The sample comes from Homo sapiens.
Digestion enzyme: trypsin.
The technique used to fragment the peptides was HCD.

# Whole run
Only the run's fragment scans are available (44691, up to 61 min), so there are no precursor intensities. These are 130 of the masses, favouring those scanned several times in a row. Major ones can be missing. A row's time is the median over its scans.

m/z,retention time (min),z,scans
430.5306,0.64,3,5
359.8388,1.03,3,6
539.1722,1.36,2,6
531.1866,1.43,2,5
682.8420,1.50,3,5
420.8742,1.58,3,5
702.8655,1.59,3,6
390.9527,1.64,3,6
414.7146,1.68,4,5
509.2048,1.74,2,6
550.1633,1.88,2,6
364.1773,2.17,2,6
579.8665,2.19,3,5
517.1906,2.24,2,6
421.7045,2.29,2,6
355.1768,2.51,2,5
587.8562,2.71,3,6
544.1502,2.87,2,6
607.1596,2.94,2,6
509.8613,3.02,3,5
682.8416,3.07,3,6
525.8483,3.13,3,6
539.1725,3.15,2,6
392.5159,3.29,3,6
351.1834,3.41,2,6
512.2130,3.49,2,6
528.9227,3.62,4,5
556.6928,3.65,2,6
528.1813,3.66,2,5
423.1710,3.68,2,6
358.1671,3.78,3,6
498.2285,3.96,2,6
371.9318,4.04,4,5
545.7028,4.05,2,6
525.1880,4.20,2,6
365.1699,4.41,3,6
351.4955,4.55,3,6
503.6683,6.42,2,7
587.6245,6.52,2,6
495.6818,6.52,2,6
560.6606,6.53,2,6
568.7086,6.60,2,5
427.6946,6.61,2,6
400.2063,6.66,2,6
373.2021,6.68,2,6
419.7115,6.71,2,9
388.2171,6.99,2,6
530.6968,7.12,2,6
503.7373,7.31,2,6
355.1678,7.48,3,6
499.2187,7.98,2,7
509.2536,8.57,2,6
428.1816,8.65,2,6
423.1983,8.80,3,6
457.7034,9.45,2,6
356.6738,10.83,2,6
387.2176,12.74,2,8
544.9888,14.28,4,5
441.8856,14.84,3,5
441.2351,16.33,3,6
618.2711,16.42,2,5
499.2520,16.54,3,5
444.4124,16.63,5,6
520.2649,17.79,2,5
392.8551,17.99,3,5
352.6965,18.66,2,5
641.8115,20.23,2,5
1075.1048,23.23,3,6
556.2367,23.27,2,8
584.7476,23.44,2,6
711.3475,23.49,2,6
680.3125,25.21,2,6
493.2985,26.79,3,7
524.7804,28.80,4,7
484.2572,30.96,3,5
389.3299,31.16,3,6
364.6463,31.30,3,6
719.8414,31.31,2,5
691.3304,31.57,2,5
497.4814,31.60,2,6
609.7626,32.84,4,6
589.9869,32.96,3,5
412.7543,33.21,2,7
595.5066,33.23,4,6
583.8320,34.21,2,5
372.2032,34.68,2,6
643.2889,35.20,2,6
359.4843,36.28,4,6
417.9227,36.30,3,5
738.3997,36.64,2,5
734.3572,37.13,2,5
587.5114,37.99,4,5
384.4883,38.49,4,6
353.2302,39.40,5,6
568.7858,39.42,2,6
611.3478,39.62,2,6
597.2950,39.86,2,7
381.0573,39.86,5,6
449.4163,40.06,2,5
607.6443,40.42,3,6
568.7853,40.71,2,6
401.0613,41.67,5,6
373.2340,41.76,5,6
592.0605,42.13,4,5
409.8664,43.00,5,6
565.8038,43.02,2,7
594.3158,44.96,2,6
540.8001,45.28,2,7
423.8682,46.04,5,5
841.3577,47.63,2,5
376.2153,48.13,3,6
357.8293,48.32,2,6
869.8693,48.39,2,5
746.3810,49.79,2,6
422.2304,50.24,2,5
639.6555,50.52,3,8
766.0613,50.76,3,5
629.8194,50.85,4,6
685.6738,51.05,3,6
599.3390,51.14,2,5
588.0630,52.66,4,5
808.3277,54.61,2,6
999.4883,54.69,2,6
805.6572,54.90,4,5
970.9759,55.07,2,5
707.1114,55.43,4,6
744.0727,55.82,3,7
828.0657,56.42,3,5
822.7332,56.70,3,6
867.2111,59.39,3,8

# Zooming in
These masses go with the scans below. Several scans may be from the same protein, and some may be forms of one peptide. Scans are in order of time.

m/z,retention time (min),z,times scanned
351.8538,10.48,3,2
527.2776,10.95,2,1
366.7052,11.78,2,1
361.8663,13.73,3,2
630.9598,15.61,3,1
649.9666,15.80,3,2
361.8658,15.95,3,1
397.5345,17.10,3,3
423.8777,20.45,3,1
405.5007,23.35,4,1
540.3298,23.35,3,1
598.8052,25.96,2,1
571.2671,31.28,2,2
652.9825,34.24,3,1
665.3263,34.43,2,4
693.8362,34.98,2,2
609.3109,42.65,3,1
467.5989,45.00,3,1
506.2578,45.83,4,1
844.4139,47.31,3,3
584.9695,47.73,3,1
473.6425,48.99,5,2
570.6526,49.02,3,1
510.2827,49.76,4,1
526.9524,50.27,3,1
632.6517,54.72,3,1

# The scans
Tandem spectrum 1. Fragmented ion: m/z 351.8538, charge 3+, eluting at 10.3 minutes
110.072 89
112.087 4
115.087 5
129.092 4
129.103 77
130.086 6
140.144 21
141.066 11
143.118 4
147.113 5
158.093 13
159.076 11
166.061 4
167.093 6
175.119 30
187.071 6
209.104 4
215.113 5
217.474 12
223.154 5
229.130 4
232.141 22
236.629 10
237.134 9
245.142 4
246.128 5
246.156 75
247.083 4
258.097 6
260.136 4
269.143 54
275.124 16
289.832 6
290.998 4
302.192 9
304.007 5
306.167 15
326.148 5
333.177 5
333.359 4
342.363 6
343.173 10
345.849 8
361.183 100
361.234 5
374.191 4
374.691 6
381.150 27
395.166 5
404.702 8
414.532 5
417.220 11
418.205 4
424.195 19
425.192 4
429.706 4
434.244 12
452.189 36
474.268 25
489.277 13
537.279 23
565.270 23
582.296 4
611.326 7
Interpretation: GEH[+57.0215]ALKDAR
Confidence: 85%
Close rivals: none in contention
Protein: Keratin, type II cytoskeletal 2 epidermal (KRT2, P35908) (or a close relative), a common contaminant
Identified fragments: 110.072 [imm. H] | 112.087 [imm. R-NH3] | 158.093 [y1-NH3] | 159.076 [a2] | 175.119 [y1] | 187.071 [b2] | 229.130 [y2-NH3] | 236.629 [y4-NH3++] | 245.142 [y4++] | 246.156 [y2] | 289.832 [y7+++] | 343.173 [y3-H2O] | 345.849 [parent-H2O+++] | 361.183 [y3] | 381.150 [b3] | 395.166 [int. EH[+57.0215]A] | 404.702 [b7++] | 424.195 [a4] | 434.244 [y7++] | 452.189 [b4] | 489.277 [y4] | 537.279 [a5] | 565.270 [b5]

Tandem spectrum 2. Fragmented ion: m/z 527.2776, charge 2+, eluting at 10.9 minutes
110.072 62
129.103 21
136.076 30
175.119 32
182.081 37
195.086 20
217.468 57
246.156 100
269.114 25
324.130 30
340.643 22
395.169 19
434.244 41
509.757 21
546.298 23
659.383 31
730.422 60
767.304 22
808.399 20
Interpretation: GEHALK[+57.0215]DAR
Confidence: 45%
Close rivals: GEHALKD[+57.0215]AR, 30%
Positional isomers that this scan does not fully resolve.
Protein: Keratin, type II cytoskeletal 2 epidermal (KRT2, P35908) (or a close relative), a common contaminant, if the peptide is right
Identified fragments under the best match: 110.072 [imm. H] | 175.119 [y1] | 246.156 [y2] | 324.130 [b3] | 395.169 [b4] | 434.244 [y7++] | 546.298 [y4] | 659.383 [y5] | 730.422 [y6] | 808.399 [b7]

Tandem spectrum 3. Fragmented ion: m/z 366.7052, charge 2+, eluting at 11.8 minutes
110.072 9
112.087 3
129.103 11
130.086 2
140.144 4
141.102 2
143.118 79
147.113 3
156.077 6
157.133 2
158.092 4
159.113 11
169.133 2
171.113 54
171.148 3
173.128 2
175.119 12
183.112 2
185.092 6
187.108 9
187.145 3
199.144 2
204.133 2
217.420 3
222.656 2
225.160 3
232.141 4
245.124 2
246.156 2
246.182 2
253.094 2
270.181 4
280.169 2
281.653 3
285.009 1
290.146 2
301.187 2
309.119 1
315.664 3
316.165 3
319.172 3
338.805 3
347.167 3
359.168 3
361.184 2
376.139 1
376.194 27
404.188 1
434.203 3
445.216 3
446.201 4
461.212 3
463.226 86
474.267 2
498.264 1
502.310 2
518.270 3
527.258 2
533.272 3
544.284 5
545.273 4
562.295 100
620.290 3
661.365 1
Interpretation: AVVSGGSR
Confidence: 99%
Close rivals: none in contention
Protein: Keratin, type II cytoskeletal 2 epidermal (KRT2, P35908) (or a close relative), a common contaminant
Identified fragments: 112.087 [imm. R-NH3] | 143.118 [a2] | 158.092 [y1-NH3] | 159.113 [int. VS-CO] | 171.113 [b2] | 171.148 [int. VV-CO] | 175.119 [y1] | 187.108 [int. VS] | 199.144 [int. VV] | 245.124 [y2-NH3] | 270.181 [b3] | 281.653 [y6++] | 319.172 [y3] | 359.168 [y4-NH3] | 376.194 [y4] | 445.216 [y5-H2O] | 446.201 [y5-NH3] | 463.226 [y5] | 544.284 [y6-H2O] | 545.273 [y6-NH3] | 562.295 [y6] | 661.365 [y7]

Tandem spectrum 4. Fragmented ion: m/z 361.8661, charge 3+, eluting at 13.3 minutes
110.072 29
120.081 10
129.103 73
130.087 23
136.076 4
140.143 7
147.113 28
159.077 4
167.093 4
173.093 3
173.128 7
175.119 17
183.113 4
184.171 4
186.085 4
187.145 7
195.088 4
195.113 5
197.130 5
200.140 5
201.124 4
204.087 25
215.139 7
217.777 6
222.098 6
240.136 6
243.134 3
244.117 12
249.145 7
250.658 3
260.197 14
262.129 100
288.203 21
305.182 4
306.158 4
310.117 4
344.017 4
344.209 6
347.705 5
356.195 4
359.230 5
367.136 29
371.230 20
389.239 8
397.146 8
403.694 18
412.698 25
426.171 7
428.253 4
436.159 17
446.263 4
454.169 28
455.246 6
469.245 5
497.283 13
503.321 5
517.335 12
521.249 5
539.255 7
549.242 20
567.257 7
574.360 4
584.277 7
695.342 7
Interpretation: no reliable match

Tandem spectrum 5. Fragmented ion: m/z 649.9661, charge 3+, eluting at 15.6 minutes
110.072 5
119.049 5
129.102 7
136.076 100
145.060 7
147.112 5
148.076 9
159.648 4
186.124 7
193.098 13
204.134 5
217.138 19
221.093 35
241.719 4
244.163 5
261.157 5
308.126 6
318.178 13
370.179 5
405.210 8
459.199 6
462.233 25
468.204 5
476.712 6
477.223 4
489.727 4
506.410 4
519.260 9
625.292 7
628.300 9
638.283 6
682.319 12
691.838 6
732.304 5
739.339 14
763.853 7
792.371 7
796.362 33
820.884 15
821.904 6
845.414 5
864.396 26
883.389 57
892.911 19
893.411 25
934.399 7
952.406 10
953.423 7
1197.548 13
Interpretation: YGSGGGSK[+57.0215]GGSISGGGYGSGGGK
Confidence: 75%
Close rivals: none in contention
Protein: Keratin, type II cytoskeletal 2 epidermal (KRT2, P35908) (or a close relative), a common contaminant, if the peptide is right
Identified fragments: 129.102 [y1-H2O] | 136.076 [imm. Y] | 145.060 [int. GS] | 147.112 [y1] | 186.124 [y2-H2O] | 193.098 [a2] | 204.134 [y2] | 221.093 [b2] | 261.157 [y3] | 308.126 [b3] | 318.178 [y4] | 370.179 [y9++] | 405.210 [y5] | 462.233 [y6] | 468.204 [b11-NH3++] | 476.712 [b11++] | 489.727 [y12-H2O++] | 625.292 [y7] | 682.319 [y8] | 691.838 [y16++] | 739.339 [y9] | 763.853 [y18++] | 792.371 [y19++] | 796.362 [y10] | 820.884 [y20++] | 864.396 [y21++] | 883.389 [y11] | 892.911 [y22++] | 893.411 [y22++ 13C] | 934.399 [b11-H2O] | 952.406 [b11] | 1197.548 [y15]

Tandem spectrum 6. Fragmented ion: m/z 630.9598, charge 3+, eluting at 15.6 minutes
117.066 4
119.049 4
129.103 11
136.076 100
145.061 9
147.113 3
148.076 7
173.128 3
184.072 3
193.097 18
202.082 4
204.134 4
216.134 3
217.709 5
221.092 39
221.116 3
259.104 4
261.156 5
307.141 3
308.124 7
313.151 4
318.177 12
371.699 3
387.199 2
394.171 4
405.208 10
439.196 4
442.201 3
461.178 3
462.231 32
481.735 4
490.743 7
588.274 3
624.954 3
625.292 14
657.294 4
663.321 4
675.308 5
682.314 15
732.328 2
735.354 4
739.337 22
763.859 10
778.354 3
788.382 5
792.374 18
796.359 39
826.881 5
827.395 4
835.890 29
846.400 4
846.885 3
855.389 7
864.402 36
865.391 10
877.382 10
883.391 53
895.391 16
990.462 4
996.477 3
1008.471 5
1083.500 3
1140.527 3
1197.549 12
Interpretation: YGSGGGSKGGSISGGGYGSGGGK
Confidence: 99%
Close rivals: none in contention
Protein: Keratin, type II cytoskeletal 2 epidermal (KRT2, P35908) (or a close relative), a common contaminant
Identified fragments: 117.066 [int. GS-CO] | 129.103 [y1-H2O] | 136.076 [imm. Y] | 145.061 [int. GS] | 147.113 [y1] | 184.072 [int. GSG-H2O] | 193.097 [a2] | 202.082 [int. GSG] | 204.134 [y2] | 216.134 [int. SK] | 221.092 [b2] | 259.104 [int. GSGG] | 261.156 [y3] | 308.124 [b3] | 313.151 [y7++] | 318.177 [y4] | 387.199 [y5-H2O] | 405.208 [y5] | 439.196 [b11-H2O++] | 442.201 [y11++] | 461.178 [b6-H2O] | 462.231 [y6] | 624.954 [parent-H2O+++] | 625.292 [y7] | 663.321 [y16++] | 682.314 [y8] | 735.354 [y18++] | 739.337 [y9] | 763.859 [y19++] | 778.354 [y10-H2O] | 792.374 [y20++] | 796.359 [y10] | 826.881 [y21-H2O++] | 835.890 [y21++] | 855.389 [y22-H2O++] | 864.402 [y22++] | 877.382 [b11-H2O] | 883.391 [y11] | 895.391 [b11] | 990.462 [b12-H2O] | 996.477 [y12] | 1008.471 [b12] | 1083.500 [y13] | 1140.527 [y14] | 1197.549 [y15]

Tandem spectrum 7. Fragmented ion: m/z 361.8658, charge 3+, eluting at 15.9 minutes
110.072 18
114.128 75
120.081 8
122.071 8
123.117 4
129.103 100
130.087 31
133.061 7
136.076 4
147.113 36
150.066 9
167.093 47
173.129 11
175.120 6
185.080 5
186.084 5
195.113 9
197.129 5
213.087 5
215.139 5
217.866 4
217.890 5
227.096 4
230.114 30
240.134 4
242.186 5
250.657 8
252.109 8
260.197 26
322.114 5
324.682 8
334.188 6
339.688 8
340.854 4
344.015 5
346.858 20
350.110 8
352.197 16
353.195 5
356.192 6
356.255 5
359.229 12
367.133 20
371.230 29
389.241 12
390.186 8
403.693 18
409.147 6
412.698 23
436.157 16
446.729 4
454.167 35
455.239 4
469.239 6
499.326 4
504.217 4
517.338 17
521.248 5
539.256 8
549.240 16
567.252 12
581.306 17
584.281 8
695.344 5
Interpretation: [+57.0215]-HGDSLKEIK
Confidence: 50%
Close rivals: H[+57.0215]GDSLKEIK, 20%
Positional isomers that this scan does not fully resolve.
Protein: Keratin, type II cytoskeletal 2 epidermal (KRT2, P35908) (or a close relative), a common contaminant, if the peptide is right
Identified fragments under the best match: 110.072 [imm. H] | 129.103 [y1-H2O] | 130.087 [y1-NH3] | 147.113 [y1] | 167.093 [a1] | 242.186 [y2-H2O] | 250.657 [y4-NH3++] | 252.109 [b2] | 260.197 [y2] | 356.192 [parent-NH3+++] | 359.229 [y6++] | 367.133 [b3] | 371.230 [y3-H2O] | 389.241 [y3] | 403.693 [b7-H2O++] | 412.698 [b7++] | 436.157 [b4-H2O] | 454.167 [b4] | 469.239 [b8++] | 499.326 [y4-H2O] | 517.338 [y4] | 539.256 [a5] | 549.240 [b5-H2O] | 567.252 [b5] | 695.344 [b6]

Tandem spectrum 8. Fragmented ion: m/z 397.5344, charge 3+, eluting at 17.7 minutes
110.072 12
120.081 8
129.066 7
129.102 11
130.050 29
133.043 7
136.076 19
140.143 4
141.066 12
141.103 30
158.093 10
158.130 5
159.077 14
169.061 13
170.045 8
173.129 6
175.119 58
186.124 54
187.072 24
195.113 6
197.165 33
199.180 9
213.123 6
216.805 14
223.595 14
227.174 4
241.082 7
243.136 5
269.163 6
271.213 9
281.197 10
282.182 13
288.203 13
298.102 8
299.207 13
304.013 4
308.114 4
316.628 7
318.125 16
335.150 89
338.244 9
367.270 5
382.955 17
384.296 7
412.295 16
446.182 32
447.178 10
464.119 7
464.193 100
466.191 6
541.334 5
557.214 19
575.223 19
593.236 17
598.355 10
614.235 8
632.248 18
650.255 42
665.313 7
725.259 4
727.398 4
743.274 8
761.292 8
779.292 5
Interpretation: [+57.0215]-KLLEGEEC[+57.0215]R
Confidence: 60%
Close rivals: K[+57.0215]LLEGEEC[+57.0215]R, 30%
Positional isomers that this scan does not fully resolve.
Protein: Keratin, type II cytoskeletal 2 epidermal (KRT2, P35908) (or a close relative), a common contaminant
Identified fragments under the best match: 133.043 [imm. C(cam)] | 141.103 [b2-H2O++] | 158.093 [y1-NH3] | 158.130 [a1] | 159.077 [int. EG-CO] | 169.061 [int. EG-H2O] | 175.119 [y1] | 186.124 [b1] | 187.072 [int. EG] | 199.180 [int. LL-CO] | 223.595 [y3-H2O++] | 227.174 [int. LL] | 243.136 [int. LE] | 271.213 [a2] | 281.197 [b2-H2O] | 282.182 [b2-NH3] | 299.207 [b2] | 316.628 [y5-H2O++] | 318.125 [y2-NH3] | 335.150 [y2] | 384.296 [a3] | 412.295 [b3] | 446.182 [y3-H2O] | 464.193 [y3] | 541.334 [b4] | 575.223 [y4-H2O] | 593.236 [y4] | 598.355 [b5] | 632.248 [y5-H2O] | 650.255 [y5] | 727.398 [b6] | 761.292 [y6-H2O] | 779.292 [y6]

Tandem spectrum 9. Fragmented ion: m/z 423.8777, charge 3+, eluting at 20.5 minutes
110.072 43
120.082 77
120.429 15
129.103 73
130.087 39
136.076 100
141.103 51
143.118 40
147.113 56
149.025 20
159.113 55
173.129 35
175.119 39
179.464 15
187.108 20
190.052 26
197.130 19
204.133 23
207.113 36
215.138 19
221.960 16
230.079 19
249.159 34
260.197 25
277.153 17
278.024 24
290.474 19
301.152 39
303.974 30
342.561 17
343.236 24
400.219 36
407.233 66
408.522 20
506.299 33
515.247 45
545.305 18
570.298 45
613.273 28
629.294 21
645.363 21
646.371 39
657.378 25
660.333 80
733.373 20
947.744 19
Interpretation: [+57.0215]-KDVDNAYM[+15.9949]IK
Confidence: 40%
Close rivals: K[+57.0215]DVDNAYM[+15.9949]IK, 15%; KD[+57.0215]VDNAYM[+15.9949]IK, 15%
Positional isomers that this scan does not fully resolve.
Protein: Keratin, type II cytoskeletal 2 epidermal (KRT2, P35908) (or a close relative), a common contaminant, if the peptide is right
Identified fragments under the best match: 129.103 [y1-H2O] | 130.087 [y1-NH3] | 136.076 [imm. Y] | 147.113 [y1] | 260.197 [y2] | 301.152 [b2] | 343.236 [y3-CH4SO] | 400.219 [b3] | 407.233 [y3] | 506.299 [y4-CH4SO] | 515.247 [b4] | 570.298 [y4] | 629.294 [b5]

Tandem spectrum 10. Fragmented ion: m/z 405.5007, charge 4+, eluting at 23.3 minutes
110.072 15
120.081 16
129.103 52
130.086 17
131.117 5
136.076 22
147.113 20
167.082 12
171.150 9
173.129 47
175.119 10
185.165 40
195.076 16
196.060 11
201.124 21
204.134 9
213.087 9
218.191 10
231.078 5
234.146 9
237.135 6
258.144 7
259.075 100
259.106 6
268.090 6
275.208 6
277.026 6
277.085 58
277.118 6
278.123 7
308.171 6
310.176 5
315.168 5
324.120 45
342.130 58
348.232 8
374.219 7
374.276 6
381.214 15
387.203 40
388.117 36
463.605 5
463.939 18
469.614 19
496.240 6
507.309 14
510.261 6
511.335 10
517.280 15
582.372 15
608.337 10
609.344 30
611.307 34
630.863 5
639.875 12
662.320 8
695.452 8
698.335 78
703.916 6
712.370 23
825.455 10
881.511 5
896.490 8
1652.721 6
Interpretation: VIQRLQGEIAHVKK
Confidence: 99%
Close rivals: none in contention
Protein: Keratin, type II cytoskeletal 2 epidermal (KRT2, P35908) (or a close relative), a common contaminant
Identified fragments: 110.072 [imm. H] | 129.103 [y1-H2O] | 130.086 [y1-NH3] | 147.113 [y1] | 185.165 [a2] | 275.208 [y2] | 348.232 [y6++] | 374.276 [y3] | 469.614 [y12+++] | 507.309 [y13+++] | 511.335 [y4] | 582.372 [y5] | 695.452 [y6] | 703.916 [y12++]

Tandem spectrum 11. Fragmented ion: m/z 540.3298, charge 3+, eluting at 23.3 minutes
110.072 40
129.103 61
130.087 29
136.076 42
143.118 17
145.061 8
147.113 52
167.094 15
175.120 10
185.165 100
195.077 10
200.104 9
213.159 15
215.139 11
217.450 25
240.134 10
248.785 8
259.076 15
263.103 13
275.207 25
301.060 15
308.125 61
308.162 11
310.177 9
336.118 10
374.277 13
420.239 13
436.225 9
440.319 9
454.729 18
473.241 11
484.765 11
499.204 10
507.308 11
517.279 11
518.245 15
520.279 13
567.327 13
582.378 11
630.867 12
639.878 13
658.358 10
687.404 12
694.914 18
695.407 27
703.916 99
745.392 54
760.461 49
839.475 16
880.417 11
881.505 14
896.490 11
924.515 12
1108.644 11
The same neutral mass as scan 10, in a different charge state and at about the same time. Recurring here: that scan's y1, y2, y3, y5, y12++ and y13+++.
Interpretation: VIQRLQGEIAHVKK
Confidence: 99%
Close rivals: none in contention
Protein: Keratin, type II cytoskeletal 2 epidermal (KRT2, P35908) (or a close relative), a common contaminant
Identified fragments: 110.072 [imm. H] | 129.103 [y1-H2O] | 130.087 [y1-NH3] | 147.113 [y1] | 185.165 [a2] | 213.159 [b2] | 275.207 [y2] | 374.277 [y3] | 507.308 [y13+++] | 582.378 [y5] | 639.878 [y11++] | 694.914 [y12-H2O++] | 695.407 [y12-NH3++] | 703.916 [y12++] | 760.461 [y13++] | 881.505 [y8] | 924.515 [b8] | 1108.644 [b10]

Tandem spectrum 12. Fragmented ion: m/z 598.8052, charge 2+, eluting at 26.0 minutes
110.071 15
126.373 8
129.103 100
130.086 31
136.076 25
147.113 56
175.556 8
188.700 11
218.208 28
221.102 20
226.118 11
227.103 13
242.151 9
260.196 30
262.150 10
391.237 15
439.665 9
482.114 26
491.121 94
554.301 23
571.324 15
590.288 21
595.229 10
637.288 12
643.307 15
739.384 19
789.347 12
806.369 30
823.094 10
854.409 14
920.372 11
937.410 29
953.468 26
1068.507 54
Interpretation: KDVDNAYMIK
Confidence: 99%
Close rivals: none in contention
Protein: Keratin, type II cytoskeletal 2 epidermal (KRT2, P35908) (or a close relative), a common contaminant
Identified fragments: 129.103 [y1-H2O] | 130.086 [y1-NH3] | 136.076 [imm. Y] | 147.113 [y1] | 226.118 [b2-H2O] | 227.103 [b2-NH3] | 260.196 [y2] | 391.237 [y3] | 554.301 [y4] | 590.288 [parent-NH3++] | 643.307 [b6] | 739.384 [y6] | 789.347 [b7-NH3] | 806.369 [b7] | 854.409 [y7] | 920.372 [b8-NH3] | 937.410 [b8] | 953.468 [y8] | 1068.507 [y9]

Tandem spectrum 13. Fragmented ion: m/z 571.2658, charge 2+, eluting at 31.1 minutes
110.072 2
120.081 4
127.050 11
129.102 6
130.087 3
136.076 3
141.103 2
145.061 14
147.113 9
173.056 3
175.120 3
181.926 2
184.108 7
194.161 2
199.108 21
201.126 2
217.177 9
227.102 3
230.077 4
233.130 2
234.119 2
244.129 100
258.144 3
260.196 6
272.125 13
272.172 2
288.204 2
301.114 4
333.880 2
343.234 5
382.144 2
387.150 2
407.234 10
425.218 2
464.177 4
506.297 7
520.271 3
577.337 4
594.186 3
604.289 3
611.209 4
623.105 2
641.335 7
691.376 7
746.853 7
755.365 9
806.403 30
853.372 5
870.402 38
Interpretation: D[+57.0215]VDNAYM[+15.9949]IK
Confidence: 50%
Close rivals: [+57.0215]-DVDNAYM[+15.9949]IK, 40%
Positional isomers that this scan does not fully resolve.
Protein: Keratin, type II cytoskeletal 2 epidermal (KRT2, P35908) (or a close relative), a common contaminant
Identified fragments under the best match: 129.102 [y1-H2O] | 130.087 [y1-NH3] | 136.076 [imm. Y] | 145.061 [a1] | 147.113 [y1] | 230.077 [int. DN] | 244.129 [a2] | 260.196 [y2] | 272.125 [b2] | 301.114 [int. DNA] | 343.234 [y3-CH4SO] | 382.144 [int. AYM[+15.9949]] | 387.150 [b3] | 407.234 [y3] | 464.177 [int. DNAY] | 506.297 [y4-CH4SO] | 577.337 [y5-CH4SO] | 641.335 [y5] | 691.376 [y6-CH4SO] | 755.365 [y6] | 806.403 [y7-CH4SO] | 853.372 [y7-NH3] | 870.402 [y7]

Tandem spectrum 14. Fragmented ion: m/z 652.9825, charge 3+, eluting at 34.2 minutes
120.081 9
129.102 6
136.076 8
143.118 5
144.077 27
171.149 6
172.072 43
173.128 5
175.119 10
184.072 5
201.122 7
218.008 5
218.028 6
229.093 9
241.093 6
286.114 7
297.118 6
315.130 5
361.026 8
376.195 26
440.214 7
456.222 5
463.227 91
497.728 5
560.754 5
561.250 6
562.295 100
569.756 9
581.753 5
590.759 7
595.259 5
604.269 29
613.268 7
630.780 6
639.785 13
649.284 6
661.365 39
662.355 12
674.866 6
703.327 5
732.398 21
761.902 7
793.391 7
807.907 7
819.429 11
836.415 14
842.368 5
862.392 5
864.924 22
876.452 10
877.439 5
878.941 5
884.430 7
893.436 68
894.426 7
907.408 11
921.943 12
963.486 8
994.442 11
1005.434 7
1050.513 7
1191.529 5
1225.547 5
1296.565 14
Compared with scan 3, the neutral mass is about 1224.53 Da heavier. Recurring here: that scan's y1, y4, y5, y6 and y7.
Interpretation: [+57.0215]-GGGGGGFRGFSSGSAVVSGGSR
Confidence: 65%
Close rivals: none in contention
Protein: Keratin, type II cytoskeletal 2 epidermal (KRT2, P35908) (or a close relative), a common contaminant, if the peptide is right
Identified fragments: 120.081 [imm. F] | 144.077 [a2] | 172.072 [b2] | 175.119 [y1] | 229.093 [b3] | 286.114 [b4] | 376.195 [y4] | 463.227 [y5] | 497.728 [b11++] | 560.754 [b13-H2O++] | 561.250 [b13-NH3++] | 562.295 [y6] | 569.756 [b13++] | 604.269 [b14-H2O++] | 613.268 [b14++] | 639.785 [b15-H2O++] | 661.365 [y7] | 703.327 [b8] | 732.398 [y8] | 807.907 [y17++] | 819.429 [y9] | 836.415 [y18++] | 864.924 [y19++] | 876.452 [y10] | 884.430 [y20-H2O++] | 893.436 [y20++] | 907.408 [b10] | 921.943 [y21++] | 963.486 [y11] | 994.442 [b11] | 1050.513 [y12] | 1225.547 [b14] | 1296.565 [b15]

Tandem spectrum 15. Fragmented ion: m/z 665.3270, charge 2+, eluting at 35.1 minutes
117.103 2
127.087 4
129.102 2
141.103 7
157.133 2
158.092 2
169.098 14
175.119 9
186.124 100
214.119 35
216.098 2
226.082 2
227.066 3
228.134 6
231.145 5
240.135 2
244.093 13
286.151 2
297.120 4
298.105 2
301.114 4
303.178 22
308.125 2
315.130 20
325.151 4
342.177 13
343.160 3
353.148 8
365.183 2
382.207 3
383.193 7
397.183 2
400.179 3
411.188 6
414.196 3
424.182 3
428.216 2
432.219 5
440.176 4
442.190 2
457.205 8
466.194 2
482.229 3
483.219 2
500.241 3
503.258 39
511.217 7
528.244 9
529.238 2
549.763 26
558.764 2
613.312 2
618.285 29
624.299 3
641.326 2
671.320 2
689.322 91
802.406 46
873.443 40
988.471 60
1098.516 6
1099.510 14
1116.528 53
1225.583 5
Interpretation: NVQDAIADAEQR
Confidence: 99%
Close rivals: none in contention
Protein: Keratin, type II cytoskeletal 2 epidermal (KRT2, P35908) (or a close relative), a common contaminant
Identified fragments: 158.092 [y1-NH3] | 175.119 [y1] | 186.124 [a2] | 214.119 [b2] | 216.098 [int. QD-CO] | 228.134 [int. VQ] | 244.093 [int. QD] | 286.151 [y2-NH3] | 303.178 [y2] | 315.130 [int. QDA] | 325.151 [b3-NH3] | 342.177 [b3] | 343.160 [int. VQD] | 414.196 [int. VQDA] | 428.216 [y8-H2O++] | 432.219 [y3] | 440.176 [b4-NH3] | 457.205 [b4] | 503.258 [y4] | 511.217 [b5-NH3] | 528.244 [b5] | 549.763 [y10-H2O++] | 558.764 [y10++] | 618.285 [y5] | 624.299 [b6-NH3] | 641.326 [b6] | 689.322 [y6] | 802.406 [y7] | 873.443 [y8] | 988.471 [y9] | 1098.516 [y10-H2O] | 1099.510 [y10-NH3] | 1116.528 [y10]

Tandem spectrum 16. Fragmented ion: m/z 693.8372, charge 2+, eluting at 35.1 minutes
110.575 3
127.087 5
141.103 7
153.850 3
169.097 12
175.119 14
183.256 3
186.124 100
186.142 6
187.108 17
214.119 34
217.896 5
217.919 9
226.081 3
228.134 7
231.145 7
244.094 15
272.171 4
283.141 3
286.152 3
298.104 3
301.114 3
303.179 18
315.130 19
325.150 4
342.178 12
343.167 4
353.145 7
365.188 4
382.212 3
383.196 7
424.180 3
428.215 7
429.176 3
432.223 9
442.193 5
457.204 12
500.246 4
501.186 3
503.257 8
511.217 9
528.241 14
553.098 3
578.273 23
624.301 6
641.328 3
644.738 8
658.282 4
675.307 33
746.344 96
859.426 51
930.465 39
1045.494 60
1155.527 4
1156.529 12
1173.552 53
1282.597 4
Relative to scan 15, the neutral mass is about 57.02 Da heavier. Recurring here: scan 15's b3, b4, b5, b6, y1, y2, y3 and y4. Moved by the same mass: that scan's y5 to 675.307, y6 to 746.344, y7 to 859.426, y8 to 930.465, y9 to 1045.494.
Interpretation: NVQDAIAD[+57.0215]AEQR
Confidence: 90%
Close rivals: none in contention
Protein: Keratin, type II cytoskeletal 2 epidermal (KRT2, P35908) (or a close relative), a common contaminant
Identified fragments: 175.119 [y1] | 186.124 [a2] | 214.119 [b2] | 228.134 [int. VQ] | 244.094 [int. QD] | 286.152 [y2-NH3] | 303.179 [y2] | 315.130 [int. QDA] | 325.150 [b3-NH3] | 342.178 [b3] | 428.215 [int. QDAI] | 432.223 [y3] | 457.204 [b4] | 500.246 [a5] | 503.257 [y4] | 511.217 [b5-NH3] | 528.241 [b5] | 578.273 [y10-H2O++] | 624.301 [b6-NH3] | 641.328 [b6] | 658.282 [y5-NH3] | 675.307 [y5] | 746.344 [y6] | 859.426 [y7] | 930.465 [y8] | 1045.494 [y9] | 1156.529 [y10-NH3] | 1173.552 [y10]

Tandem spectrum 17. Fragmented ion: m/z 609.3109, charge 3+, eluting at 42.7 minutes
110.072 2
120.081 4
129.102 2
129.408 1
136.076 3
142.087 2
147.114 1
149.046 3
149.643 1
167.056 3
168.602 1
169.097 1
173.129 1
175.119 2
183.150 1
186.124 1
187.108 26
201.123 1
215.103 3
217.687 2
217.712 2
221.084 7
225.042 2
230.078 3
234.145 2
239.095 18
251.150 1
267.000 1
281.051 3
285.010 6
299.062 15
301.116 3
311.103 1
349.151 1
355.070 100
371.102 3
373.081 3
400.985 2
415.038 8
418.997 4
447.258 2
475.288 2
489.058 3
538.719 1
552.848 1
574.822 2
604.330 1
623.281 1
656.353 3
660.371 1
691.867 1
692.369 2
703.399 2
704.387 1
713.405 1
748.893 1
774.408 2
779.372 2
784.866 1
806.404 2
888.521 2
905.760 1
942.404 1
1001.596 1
Interpretation: DVDNAYM[+15.9949]IK[+57.0215]VELQSK
Confidence: 75%
Close rivals: none in contention
Protein: Keratin, type II cytoskeletal 2 epidermal (KRT2, P35908) (or a close relative), a common contaminant, if the peptide is right
Identified fragments: 129.102 [y1-H2O] | 136.076 [imm. Y] | 147.114 [y1] | 187.108 [a2] | 215.103 [b2] | 234.145 [y2] | 475.288 [y4] | 574.822 [y9++] | 604.330 [y5] | 656.353 [y10++] | 691.867 [y11++] | 692.369 [y11++ 13C] | 703.399 [y6] | 748.893 [y12++] | 774.408 [y13-CH4SO++] | 806.404 [y13++] | 888.521 [y7] | 1001.596 [y8]

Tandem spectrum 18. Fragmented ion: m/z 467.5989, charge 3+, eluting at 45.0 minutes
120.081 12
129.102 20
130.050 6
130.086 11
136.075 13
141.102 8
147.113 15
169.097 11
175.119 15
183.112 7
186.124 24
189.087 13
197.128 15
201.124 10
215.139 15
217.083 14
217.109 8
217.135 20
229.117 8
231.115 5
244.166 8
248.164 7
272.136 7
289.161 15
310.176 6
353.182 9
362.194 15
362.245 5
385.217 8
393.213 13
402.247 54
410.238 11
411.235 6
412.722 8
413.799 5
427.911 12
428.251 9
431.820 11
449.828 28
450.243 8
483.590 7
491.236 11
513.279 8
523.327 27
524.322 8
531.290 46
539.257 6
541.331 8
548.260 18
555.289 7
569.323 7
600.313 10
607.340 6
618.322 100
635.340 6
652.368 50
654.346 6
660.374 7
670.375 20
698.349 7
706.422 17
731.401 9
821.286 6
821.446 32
Interpretation: [+57.0215]-EIKIEISELNR
Confidence: 45%
Close rivals: EIK[+57.0215]IEISELNR, 20%; E[+57.0215]IKIEISELNR, 10%
Positional isomers that this scan does not fully resolve.
Protein: Keratin, type II cytoskeletal 2 epidermal (KRT2, P35908) (or a close relative), a common contaminant, if the peptide is right
Identified fragments under the best match: 175.119 [y1] | 183.112 [int. IS-H2O] | 189.087 [int. SE-CO] | 201.124 [int. IS] | 217.083 [int. SE] | 272.136 [y2-NH3] | 289.161 [y2] | 385.217 [y3-NH3] | 402.247 [y3] | 410.238 [b3-H2O] | 428.251 [b3] | 513.279 [y4-H2O] | 523.327 [b4-H2O] | 531.290 [y4] | 541.331 [b4] | 600.313 [y5-H2O] | 618.322 [y5] | 652.368 [b5-H2O] | 670.375 [b5] | 731.401 [y6]

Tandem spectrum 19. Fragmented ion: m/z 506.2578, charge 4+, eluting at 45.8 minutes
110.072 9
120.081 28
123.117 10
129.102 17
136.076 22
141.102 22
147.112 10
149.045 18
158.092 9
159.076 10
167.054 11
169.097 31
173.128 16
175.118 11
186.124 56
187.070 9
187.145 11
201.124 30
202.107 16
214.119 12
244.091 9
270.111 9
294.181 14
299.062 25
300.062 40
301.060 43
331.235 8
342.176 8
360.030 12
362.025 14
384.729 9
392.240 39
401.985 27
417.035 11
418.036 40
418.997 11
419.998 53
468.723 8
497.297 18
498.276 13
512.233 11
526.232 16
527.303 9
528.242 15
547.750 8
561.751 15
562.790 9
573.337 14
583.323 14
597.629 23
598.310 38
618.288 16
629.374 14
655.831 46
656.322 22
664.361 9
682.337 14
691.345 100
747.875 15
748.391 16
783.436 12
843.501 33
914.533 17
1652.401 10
Interpretation: NVQDAIADAEQRGEH[+57.0215]ALK
Confidence: 50%
Close rivals: NVQDAIADAEQRGE[+57.0215]HALK, 20%
Positional isomers that this scan does not fully resolve.
Protein: Keratin, type II cytoskeletal 2 epidermal (KRT2, P35908) (or a close relative), a common contaminant, if the peptide is right
Identified fragments under the best match: 110.072 [imm. H] | 129.102 [y1-H2O] | 147.112 [y1] | 186.124 [a2] | 214.119 [b2] | 331.235 [y3] | 342.176 [b3] | 498.276 [y8++] | 528.242 [b5] | 562.790 [y9++] | 598.310 [y10++] | 655.831 [y11++] | 656.322 [b12++] | 682.337 [y12-H2O++] | 691.345 [y12++] | 747.875 [y13++]

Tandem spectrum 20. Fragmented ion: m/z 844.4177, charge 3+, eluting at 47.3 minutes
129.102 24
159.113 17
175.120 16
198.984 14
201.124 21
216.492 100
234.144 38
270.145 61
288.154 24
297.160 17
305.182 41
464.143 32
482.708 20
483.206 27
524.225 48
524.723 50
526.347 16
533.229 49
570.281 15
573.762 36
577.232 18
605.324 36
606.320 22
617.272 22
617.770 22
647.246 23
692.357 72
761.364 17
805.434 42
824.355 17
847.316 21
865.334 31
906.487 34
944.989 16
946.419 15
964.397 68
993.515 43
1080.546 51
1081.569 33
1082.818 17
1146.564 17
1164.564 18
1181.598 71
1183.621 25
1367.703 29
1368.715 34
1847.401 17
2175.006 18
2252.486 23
Interpretation: M[+15.9949]SGD[+57.0215]LSSNVTVSVTSSTISSNVASK
Confidence: 55%
Close rivals: [+57.0215]-M[+15.9949]SGDLSSNVTVSVTSSTISSNVASK, 10%
Positional isomers that this scan does not fully resolve.
Protein: Keratin, type II cytoskeletal 2 epidermal (KRT2, P35908) (or a close relative), a common contaminant, if the peptide is right
Identified fragments under the best match: 129.102 [y1-H2O] | 201.124 [int. LS] | 234.144 [y2] | 288.154 [y3-NH3] | 305.182 [y3] | 464.143 [b4] | 577.232 [b5] | 605.324 [y6] | 692.357 [y7] | 805.434 [y8] | 847.316 [b8-H2O] | 865.334 [b8] | 906.487 [y9] | 964.397 [b9] | 993.515 [y10] | 1080.546 [y11] | 1164.564 [y12-NH3] | 1181.598 [y12] | 1367.703 [y14] | 1368.715 [y14 13C]

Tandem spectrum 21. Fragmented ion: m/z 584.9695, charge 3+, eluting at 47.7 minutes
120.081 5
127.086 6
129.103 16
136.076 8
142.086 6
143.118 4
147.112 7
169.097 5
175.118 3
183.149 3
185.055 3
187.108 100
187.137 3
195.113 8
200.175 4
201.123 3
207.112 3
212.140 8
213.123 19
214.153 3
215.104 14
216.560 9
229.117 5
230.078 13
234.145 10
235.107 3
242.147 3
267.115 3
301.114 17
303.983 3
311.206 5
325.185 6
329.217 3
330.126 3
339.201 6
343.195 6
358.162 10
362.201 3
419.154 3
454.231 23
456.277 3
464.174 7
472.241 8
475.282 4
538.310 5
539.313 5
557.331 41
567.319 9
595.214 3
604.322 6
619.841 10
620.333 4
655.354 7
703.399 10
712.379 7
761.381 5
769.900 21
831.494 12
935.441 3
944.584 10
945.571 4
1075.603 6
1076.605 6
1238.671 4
Interpretation: DVDNAYMIKVELQSK
Confidence: 99%
Close rivals: none in contention
Protein: Keratin, type II cytoskeletal 2 epidermal (KRT2, P35908) (or a close relative), a common contaminant
Identified fragments: 129.103 [y1-H2O] | 136.076 [imm. Y] | 147.112 [y1] | 187.108 [a2] | 201.123 [int. VE-CO] | 207.112 [int. AY-CO] | 214.153 [int. LQ-CO] | 215.104 [b2] | 229.117 [int. VE] | 230.078 [int. DN] | 234.145 [y2] | 235.107 [int. AY] | 242.147 [int. LQ] | 301.114 [int. DNA] | 330.126 [b3] | 343.195 [y6-H2O++] | 362.201 [y3] | 464.174 [int. DNAY] | 475.282 [y4] | 538.310 [y9++] | 604.322 [y5] | 619.841 [y10++] | 655.354 [y11++] | 703.399 [y6] | 712.379 [y12++] | 761.381 [y13-NH3++] | 769.900 [y13++] | 831.494 [y7] | 944.584 [y8] | 1075.603 [y9] | 1076.605 [y9 13C] | 1238.671 [y10]

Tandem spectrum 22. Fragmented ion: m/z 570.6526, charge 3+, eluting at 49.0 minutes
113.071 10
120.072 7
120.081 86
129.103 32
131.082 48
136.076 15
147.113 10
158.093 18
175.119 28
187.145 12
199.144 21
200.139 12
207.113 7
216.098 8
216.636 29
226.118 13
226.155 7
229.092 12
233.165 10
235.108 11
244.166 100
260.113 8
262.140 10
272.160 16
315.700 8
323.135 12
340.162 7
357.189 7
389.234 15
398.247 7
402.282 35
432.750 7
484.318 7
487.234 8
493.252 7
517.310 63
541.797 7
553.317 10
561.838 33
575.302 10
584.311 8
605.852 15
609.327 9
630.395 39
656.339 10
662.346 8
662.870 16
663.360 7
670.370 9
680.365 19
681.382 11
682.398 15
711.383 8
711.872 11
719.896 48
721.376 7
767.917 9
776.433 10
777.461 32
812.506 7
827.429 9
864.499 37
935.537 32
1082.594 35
Interpretation: [+57.0215]-TLNNKFASFIDKVR
Confidence: 80%
Close rivals: none in contention
Protein: Keratin, type II cytoskeletal 2 epidermal (KRT2, P35908) (or a close relative), a common contaminant, if the peptide is right
Identified fragments: 120.081 [imm. F] | 131.082 [a1] | 158.093 [y1-NH3] | 175.119 [y1] | 207.113 [int. SF-CO] | 229.092 [int. NN] | 235.108 [int. SF] | 244.166 [a2] | 272.160 [b2] | 315.700 [y5++] | 357.189 [int. NNK] | 389.234 [y6++] | 402.282 [y3] | 432.750 [y7++] | 517.310 [y4] | 541.797 [y9++] | 605.852 [y10++] | 630.395 [y5] | 662.870 [y11++] | 711.383 [y12-NH3++] | 719.896 [y12++] | 767.917 [y13-NH3++] | 776.433 [y13++] | 777.461 [y6] | 864.499 [y7] | 935.537 [y8] | 1082.594 [y9]

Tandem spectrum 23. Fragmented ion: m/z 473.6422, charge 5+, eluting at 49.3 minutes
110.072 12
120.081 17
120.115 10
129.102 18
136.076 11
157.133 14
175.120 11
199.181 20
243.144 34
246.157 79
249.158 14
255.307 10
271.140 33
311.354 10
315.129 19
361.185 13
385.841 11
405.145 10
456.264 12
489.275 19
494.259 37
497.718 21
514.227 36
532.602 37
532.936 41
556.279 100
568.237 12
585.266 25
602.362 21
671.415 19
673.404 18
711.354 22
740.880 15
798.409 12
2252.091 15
Against scan 1, the neutral mass is about 1310.64 Da heavier. The peaks in common include that scan's y1, y2, y3 and y4.
Interpretation: [+57.0215]-NVQDAIADAEQRGEHALKDAR
Confidence: 70%
Close rivals: none in contention
Protein: Keratin, type II cytoskeletal 2 epidermal (KRT2, P35908) (or a close relative), a common contaminant, if the peptide is right
Identified fragments: 110.072 [imm. H] | 175.120 [y1] | 243.144 [a2] | 246.157 [y2] | 271.140 [b2] | 315.129 [int. QDA] | 361.185 [y3] | 489.275 [y4] | 494.259 [y13+++] | 514.227 [b4] | 532.602 [y14+++] | 532.936 [y14+++ 13C] | 556.279 [y15+++] | 568.237 [b5-NH3] | 585.266 [b5] | 602.362 [y5] | 673.404 [y6] | 740.880 [y13++] | 798.409 [y14++]

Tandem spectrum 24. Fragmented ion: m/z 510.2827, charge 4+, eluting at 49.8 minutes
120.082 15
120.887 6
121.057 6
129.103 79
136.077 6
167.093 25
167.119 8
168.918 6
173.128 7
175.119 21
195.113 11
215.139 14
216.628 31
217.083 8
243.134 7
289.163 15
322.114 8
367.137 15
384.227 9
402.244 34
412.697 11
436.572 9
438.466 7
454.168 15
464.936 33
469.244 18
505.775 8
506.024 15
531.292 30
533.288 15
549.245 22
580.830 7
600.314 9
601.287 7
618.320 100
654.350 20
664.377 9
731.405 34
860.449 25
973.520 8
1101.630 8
Interpretation: [+57.0215]-HGDSLKEIKIEISELNR
Confidence: 55%
Close rivals: H[+57.0215]GDSLKEIKIEISELNR, 10%; HGD[+57.0215]SLKEIKIEISELNR, 5%
Positional isomers that this scan does not fully resolve.
Protein: Keratin, type II cytoskeletal 2 epidermal (KRT2, P35908) (or a close relative), a common contaminant, if the peptide is right
Identified fragments under the best match: 167.093 [a1] | 175.119 [y1] | 215.139 [int. EI-CO] | 217.083 [int. SE] | 243.134 [int. EI] | 289.163 [y2] | 367.137 [b3] | 402.244 [y3] | 412.697 [b7++] | 436.572 [b11+++] | 454.168 [b4] | 469.244 [b8++] | 505.775 [parent-H2O++++] | 506.024 [parent-NH3++++] | 531.292 [y4] | 533.288 [b9++] | 549.245 [b5-H2O] | 580.830 [b10-H2O++] | 600.314 [y5-H2O] | 601.287 [y5-NH3] | 618.320 [y5] | 654.350 [b11++] | 731.405 [y6] | 860.449 [y7] | 973.520 [y8] | 1101.630 [y9]

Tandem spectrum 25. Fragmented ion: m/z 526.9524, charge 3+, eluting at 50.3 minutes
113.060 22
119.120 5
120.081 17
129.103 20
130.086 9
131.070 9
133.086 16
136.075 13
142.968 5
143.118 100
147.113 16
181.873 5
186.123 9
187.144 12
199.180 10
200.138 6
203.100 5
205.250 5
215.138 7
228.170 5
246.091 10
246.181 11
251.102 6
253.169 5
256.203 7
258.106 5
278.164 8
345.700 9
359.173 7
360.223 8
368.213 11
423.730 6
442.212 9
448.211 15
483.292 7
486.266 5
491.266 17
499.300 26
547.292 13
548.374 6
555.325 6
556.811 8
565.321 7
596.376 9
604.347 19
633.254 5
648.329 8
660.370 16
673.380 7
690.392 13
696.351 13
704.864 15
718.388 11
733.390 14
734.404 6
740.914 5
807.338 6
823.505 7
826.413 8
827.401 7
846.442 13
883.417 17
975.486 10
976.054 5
Interpretation: [+57.0215]-LLRDYQELMNVK
Confidence: 85%
Close rivals: none in contention
Protein: Keratin, type II cytoskeletal 2 epidermal (KRT2, P35908) (or a close relative), a common contaminant
Identified fragments: 129.103 [y1-H2O] | 130.086 [y1-NH3] | 136.075 [imm. Y] | 143.118 [a1] | 147.113 [y1] | 228.170 [y2-H2O] | 246.091 [int. MN] | 246.181 [y2] | 256.203 [a2] | 258.106 [int. QE] | 278.164 [b4++] | 359.173 [int. LMN] | 360.223 [y3] | 423.730 [b6++] | 491.266 [y4] | 555.325 [b4] | 604.347 [y5] | 648.329 [y10++] | 690.392 [a5] | 696.351 [y11-NH3++] | 704.864 [y11++] | 718.388 [b5] | 733.390 [y6] | 846.442 [b6] | 975.486 [b7]

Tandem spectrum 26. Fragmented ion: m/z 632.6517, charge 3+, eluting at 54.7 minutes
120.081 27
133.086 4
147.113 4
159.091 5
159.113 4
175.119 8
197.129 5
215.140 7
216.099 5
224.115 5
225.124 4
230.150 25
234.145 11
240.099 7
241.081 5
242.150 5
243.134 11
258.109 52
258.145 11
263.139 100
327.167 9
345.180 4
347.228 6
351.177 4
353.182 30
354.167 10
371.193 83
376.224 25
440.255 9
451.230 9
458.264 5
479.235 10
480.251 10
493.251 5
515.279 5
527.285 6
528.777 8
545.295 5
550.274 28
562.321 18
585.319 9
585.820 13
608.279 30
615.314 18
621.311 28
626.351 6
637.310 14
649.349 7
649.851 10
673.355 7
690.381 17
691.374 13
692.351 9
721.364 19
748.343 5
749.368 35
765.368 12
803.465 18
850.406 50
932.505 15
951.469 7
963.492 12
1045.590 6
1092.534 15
Interpretation: [+57.0215]-SISISVAGGGGGFGAAGGFGGR
Confidence: 35%
Close rivals: none in contention
Protein: Keratin, type II cytoskeletal 2 epidermal (KRT2, P35908) (or a close relative), a common contaminant, if the peptide is right
Identified fragments: 120.081 [imm. F] | 175.119 [y1] | 230.150 [a2] | 258.145 [b2] | 327.167 [b3-H2O] | 345.180 [b3] | 440.255 [b4-H2O] | 458.264 [b4] | 493.251 [y5] | 527.285 [b5-H2O] | 545.295 [b5] | 550.274 [y6] | 621.311 [y7] | 626.351 [b6-H2O] | 692.351 [y8] | 749.368 [y9]

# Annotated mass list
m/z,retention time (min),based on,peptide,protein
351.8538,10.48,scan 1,GEH[+57.0215]ALKDAR,"KRT2 (or a close relative), a contaminant"
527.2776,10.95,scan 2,GEHALK[+57.0215]DAR (only a guess),"KRT2 (or a close relative), a contaminant, if the peptide is right"
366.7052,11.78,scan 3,AVVSGGSR,"KRT2 (or a close relative), a contaminant"
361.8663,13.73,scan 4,unknown,-
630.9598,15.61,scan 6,YGSGGGSKGGSISGGGYGSGGGK,"KRT2 (or a close relative), a contaminant"
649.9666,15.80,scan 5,YGSGGGSK[+57.0215]GGSISGGGYGSGGGK (uncertain),"KRT2 (or a close relative), a contaminant, if the peptide is right"
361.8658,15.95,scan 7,[+57.0215]-HGDSLKEIK (uncertain),"KRT2 (or a close relative), a contaminant, if the peptide is right"
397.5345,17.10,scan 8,[+57.0215]-KLLEGEEC[+57.0215]R (site uncertain),"KRT2 (or a close relative), a contaminant"
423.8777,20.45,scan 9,[+57.0215]-KDVDNAYM[+15.9949]IK (only a guess),"KRT2 (or a close relative), a contaminant, if the peptide is right"
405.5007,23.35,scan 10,VIQRLQGEIAHVKK,"KRT2 (or a close relative), a contaminant"
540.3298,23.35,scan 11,VIQRLQGEIAHVKK,"KRT2 (or a close relative), a contaminant"
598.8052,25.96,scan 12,KDVDNAYMIK,"KRT2 (or a close relative), a contaminant"
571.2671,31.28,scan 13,D[+57.0215]VDNAYM[+15.9949]IK (site uncertain),"KRT2 (or a close relative), a contaminant"
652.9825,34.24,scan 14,[+57.0215]-GGGGGGFRGFSSGSAVVSGGSR (uncertain),"KRT2 (or a close relative), a contaminant, if the peptide is right"
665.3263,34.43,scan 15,NVQDAIADAEQR,"KRT2 (or a close relative), a contaminant"
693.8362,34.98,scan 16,NVQDAIAD[+57.0215]AEQR,"KRT2 (or a close relative), a contaminant"
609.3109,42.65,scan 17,DVDNAYM[+15.9949]IK[+57.0215]VELQSK (uncertain),"KRT2 (or a close relative), a contaminant, if the peptide is right"
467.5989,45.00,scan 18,[+57.0215]-EIKIEISELNR (only a guess),"KRT2 (or a close relative), a contaminant, if the peptide is right"
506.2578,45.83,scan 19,NVQDAIADAEQRGEH[+57.0215]ALK (only a guess),"KRT2 (or a close relative), a contaminant, if the peptide is right"
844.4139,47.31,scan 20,M[+15.9949]SGD[+57.0215]LSSNVTVSVTSSTISSNVASK (uncertain),"KRT2 (or a close relative), a contaminant, if the peptide is right"
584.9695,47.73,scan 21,DVDNAYMIKVELQSK,"KRT2 (or a close relative), a contaminant"
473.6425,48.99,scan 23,[+57.0215]-NVQDAIADAEQRGEHALKDAR (uncertain),"KRT2 (or a close relative), a contaminant, if the peptide is right"
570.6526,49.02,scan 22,[+57.0215]-TLNNKFASFIDKVR (uncertain),"KRT2 (or a close relative), a contaminant, if the peptide is right"
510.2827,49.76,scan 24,[+57.0215]-HGDSLKEIKIEISELNR (uncertain),"KRT2 (or a close relative), a contaminant, if the peptide is right"
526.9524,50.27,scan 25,[+57.0215]-LLRDYQELMNVK,"KRT2 (or a close relative), a contaminant"
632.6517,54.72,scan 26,[+57.0215]-SISISVAGGGGGFGAAGGFGGR (only a guess),"KRT2 (or a close relative), a contaminant, if the peptide is right"

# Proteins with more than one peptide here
- Scans 1, 3, 6, 8, 10, 11, 12, 13, 15, 16, 21 and 25: 10 peptides of Keratin, type II cytoskeletal 2 epidermal (KRT2, P35908), a common contaminant. These scans cover residues 27-34, 287-302, 402-415, 419-439, 459-470, 482-490 and 573-595 of its 639 residues. 2 of the peptides could also come from a close relative. Scans 2, 5, 7, 9, 14, 17, 18, 19, 20, 22, 23, 24 and 26 may belong here too.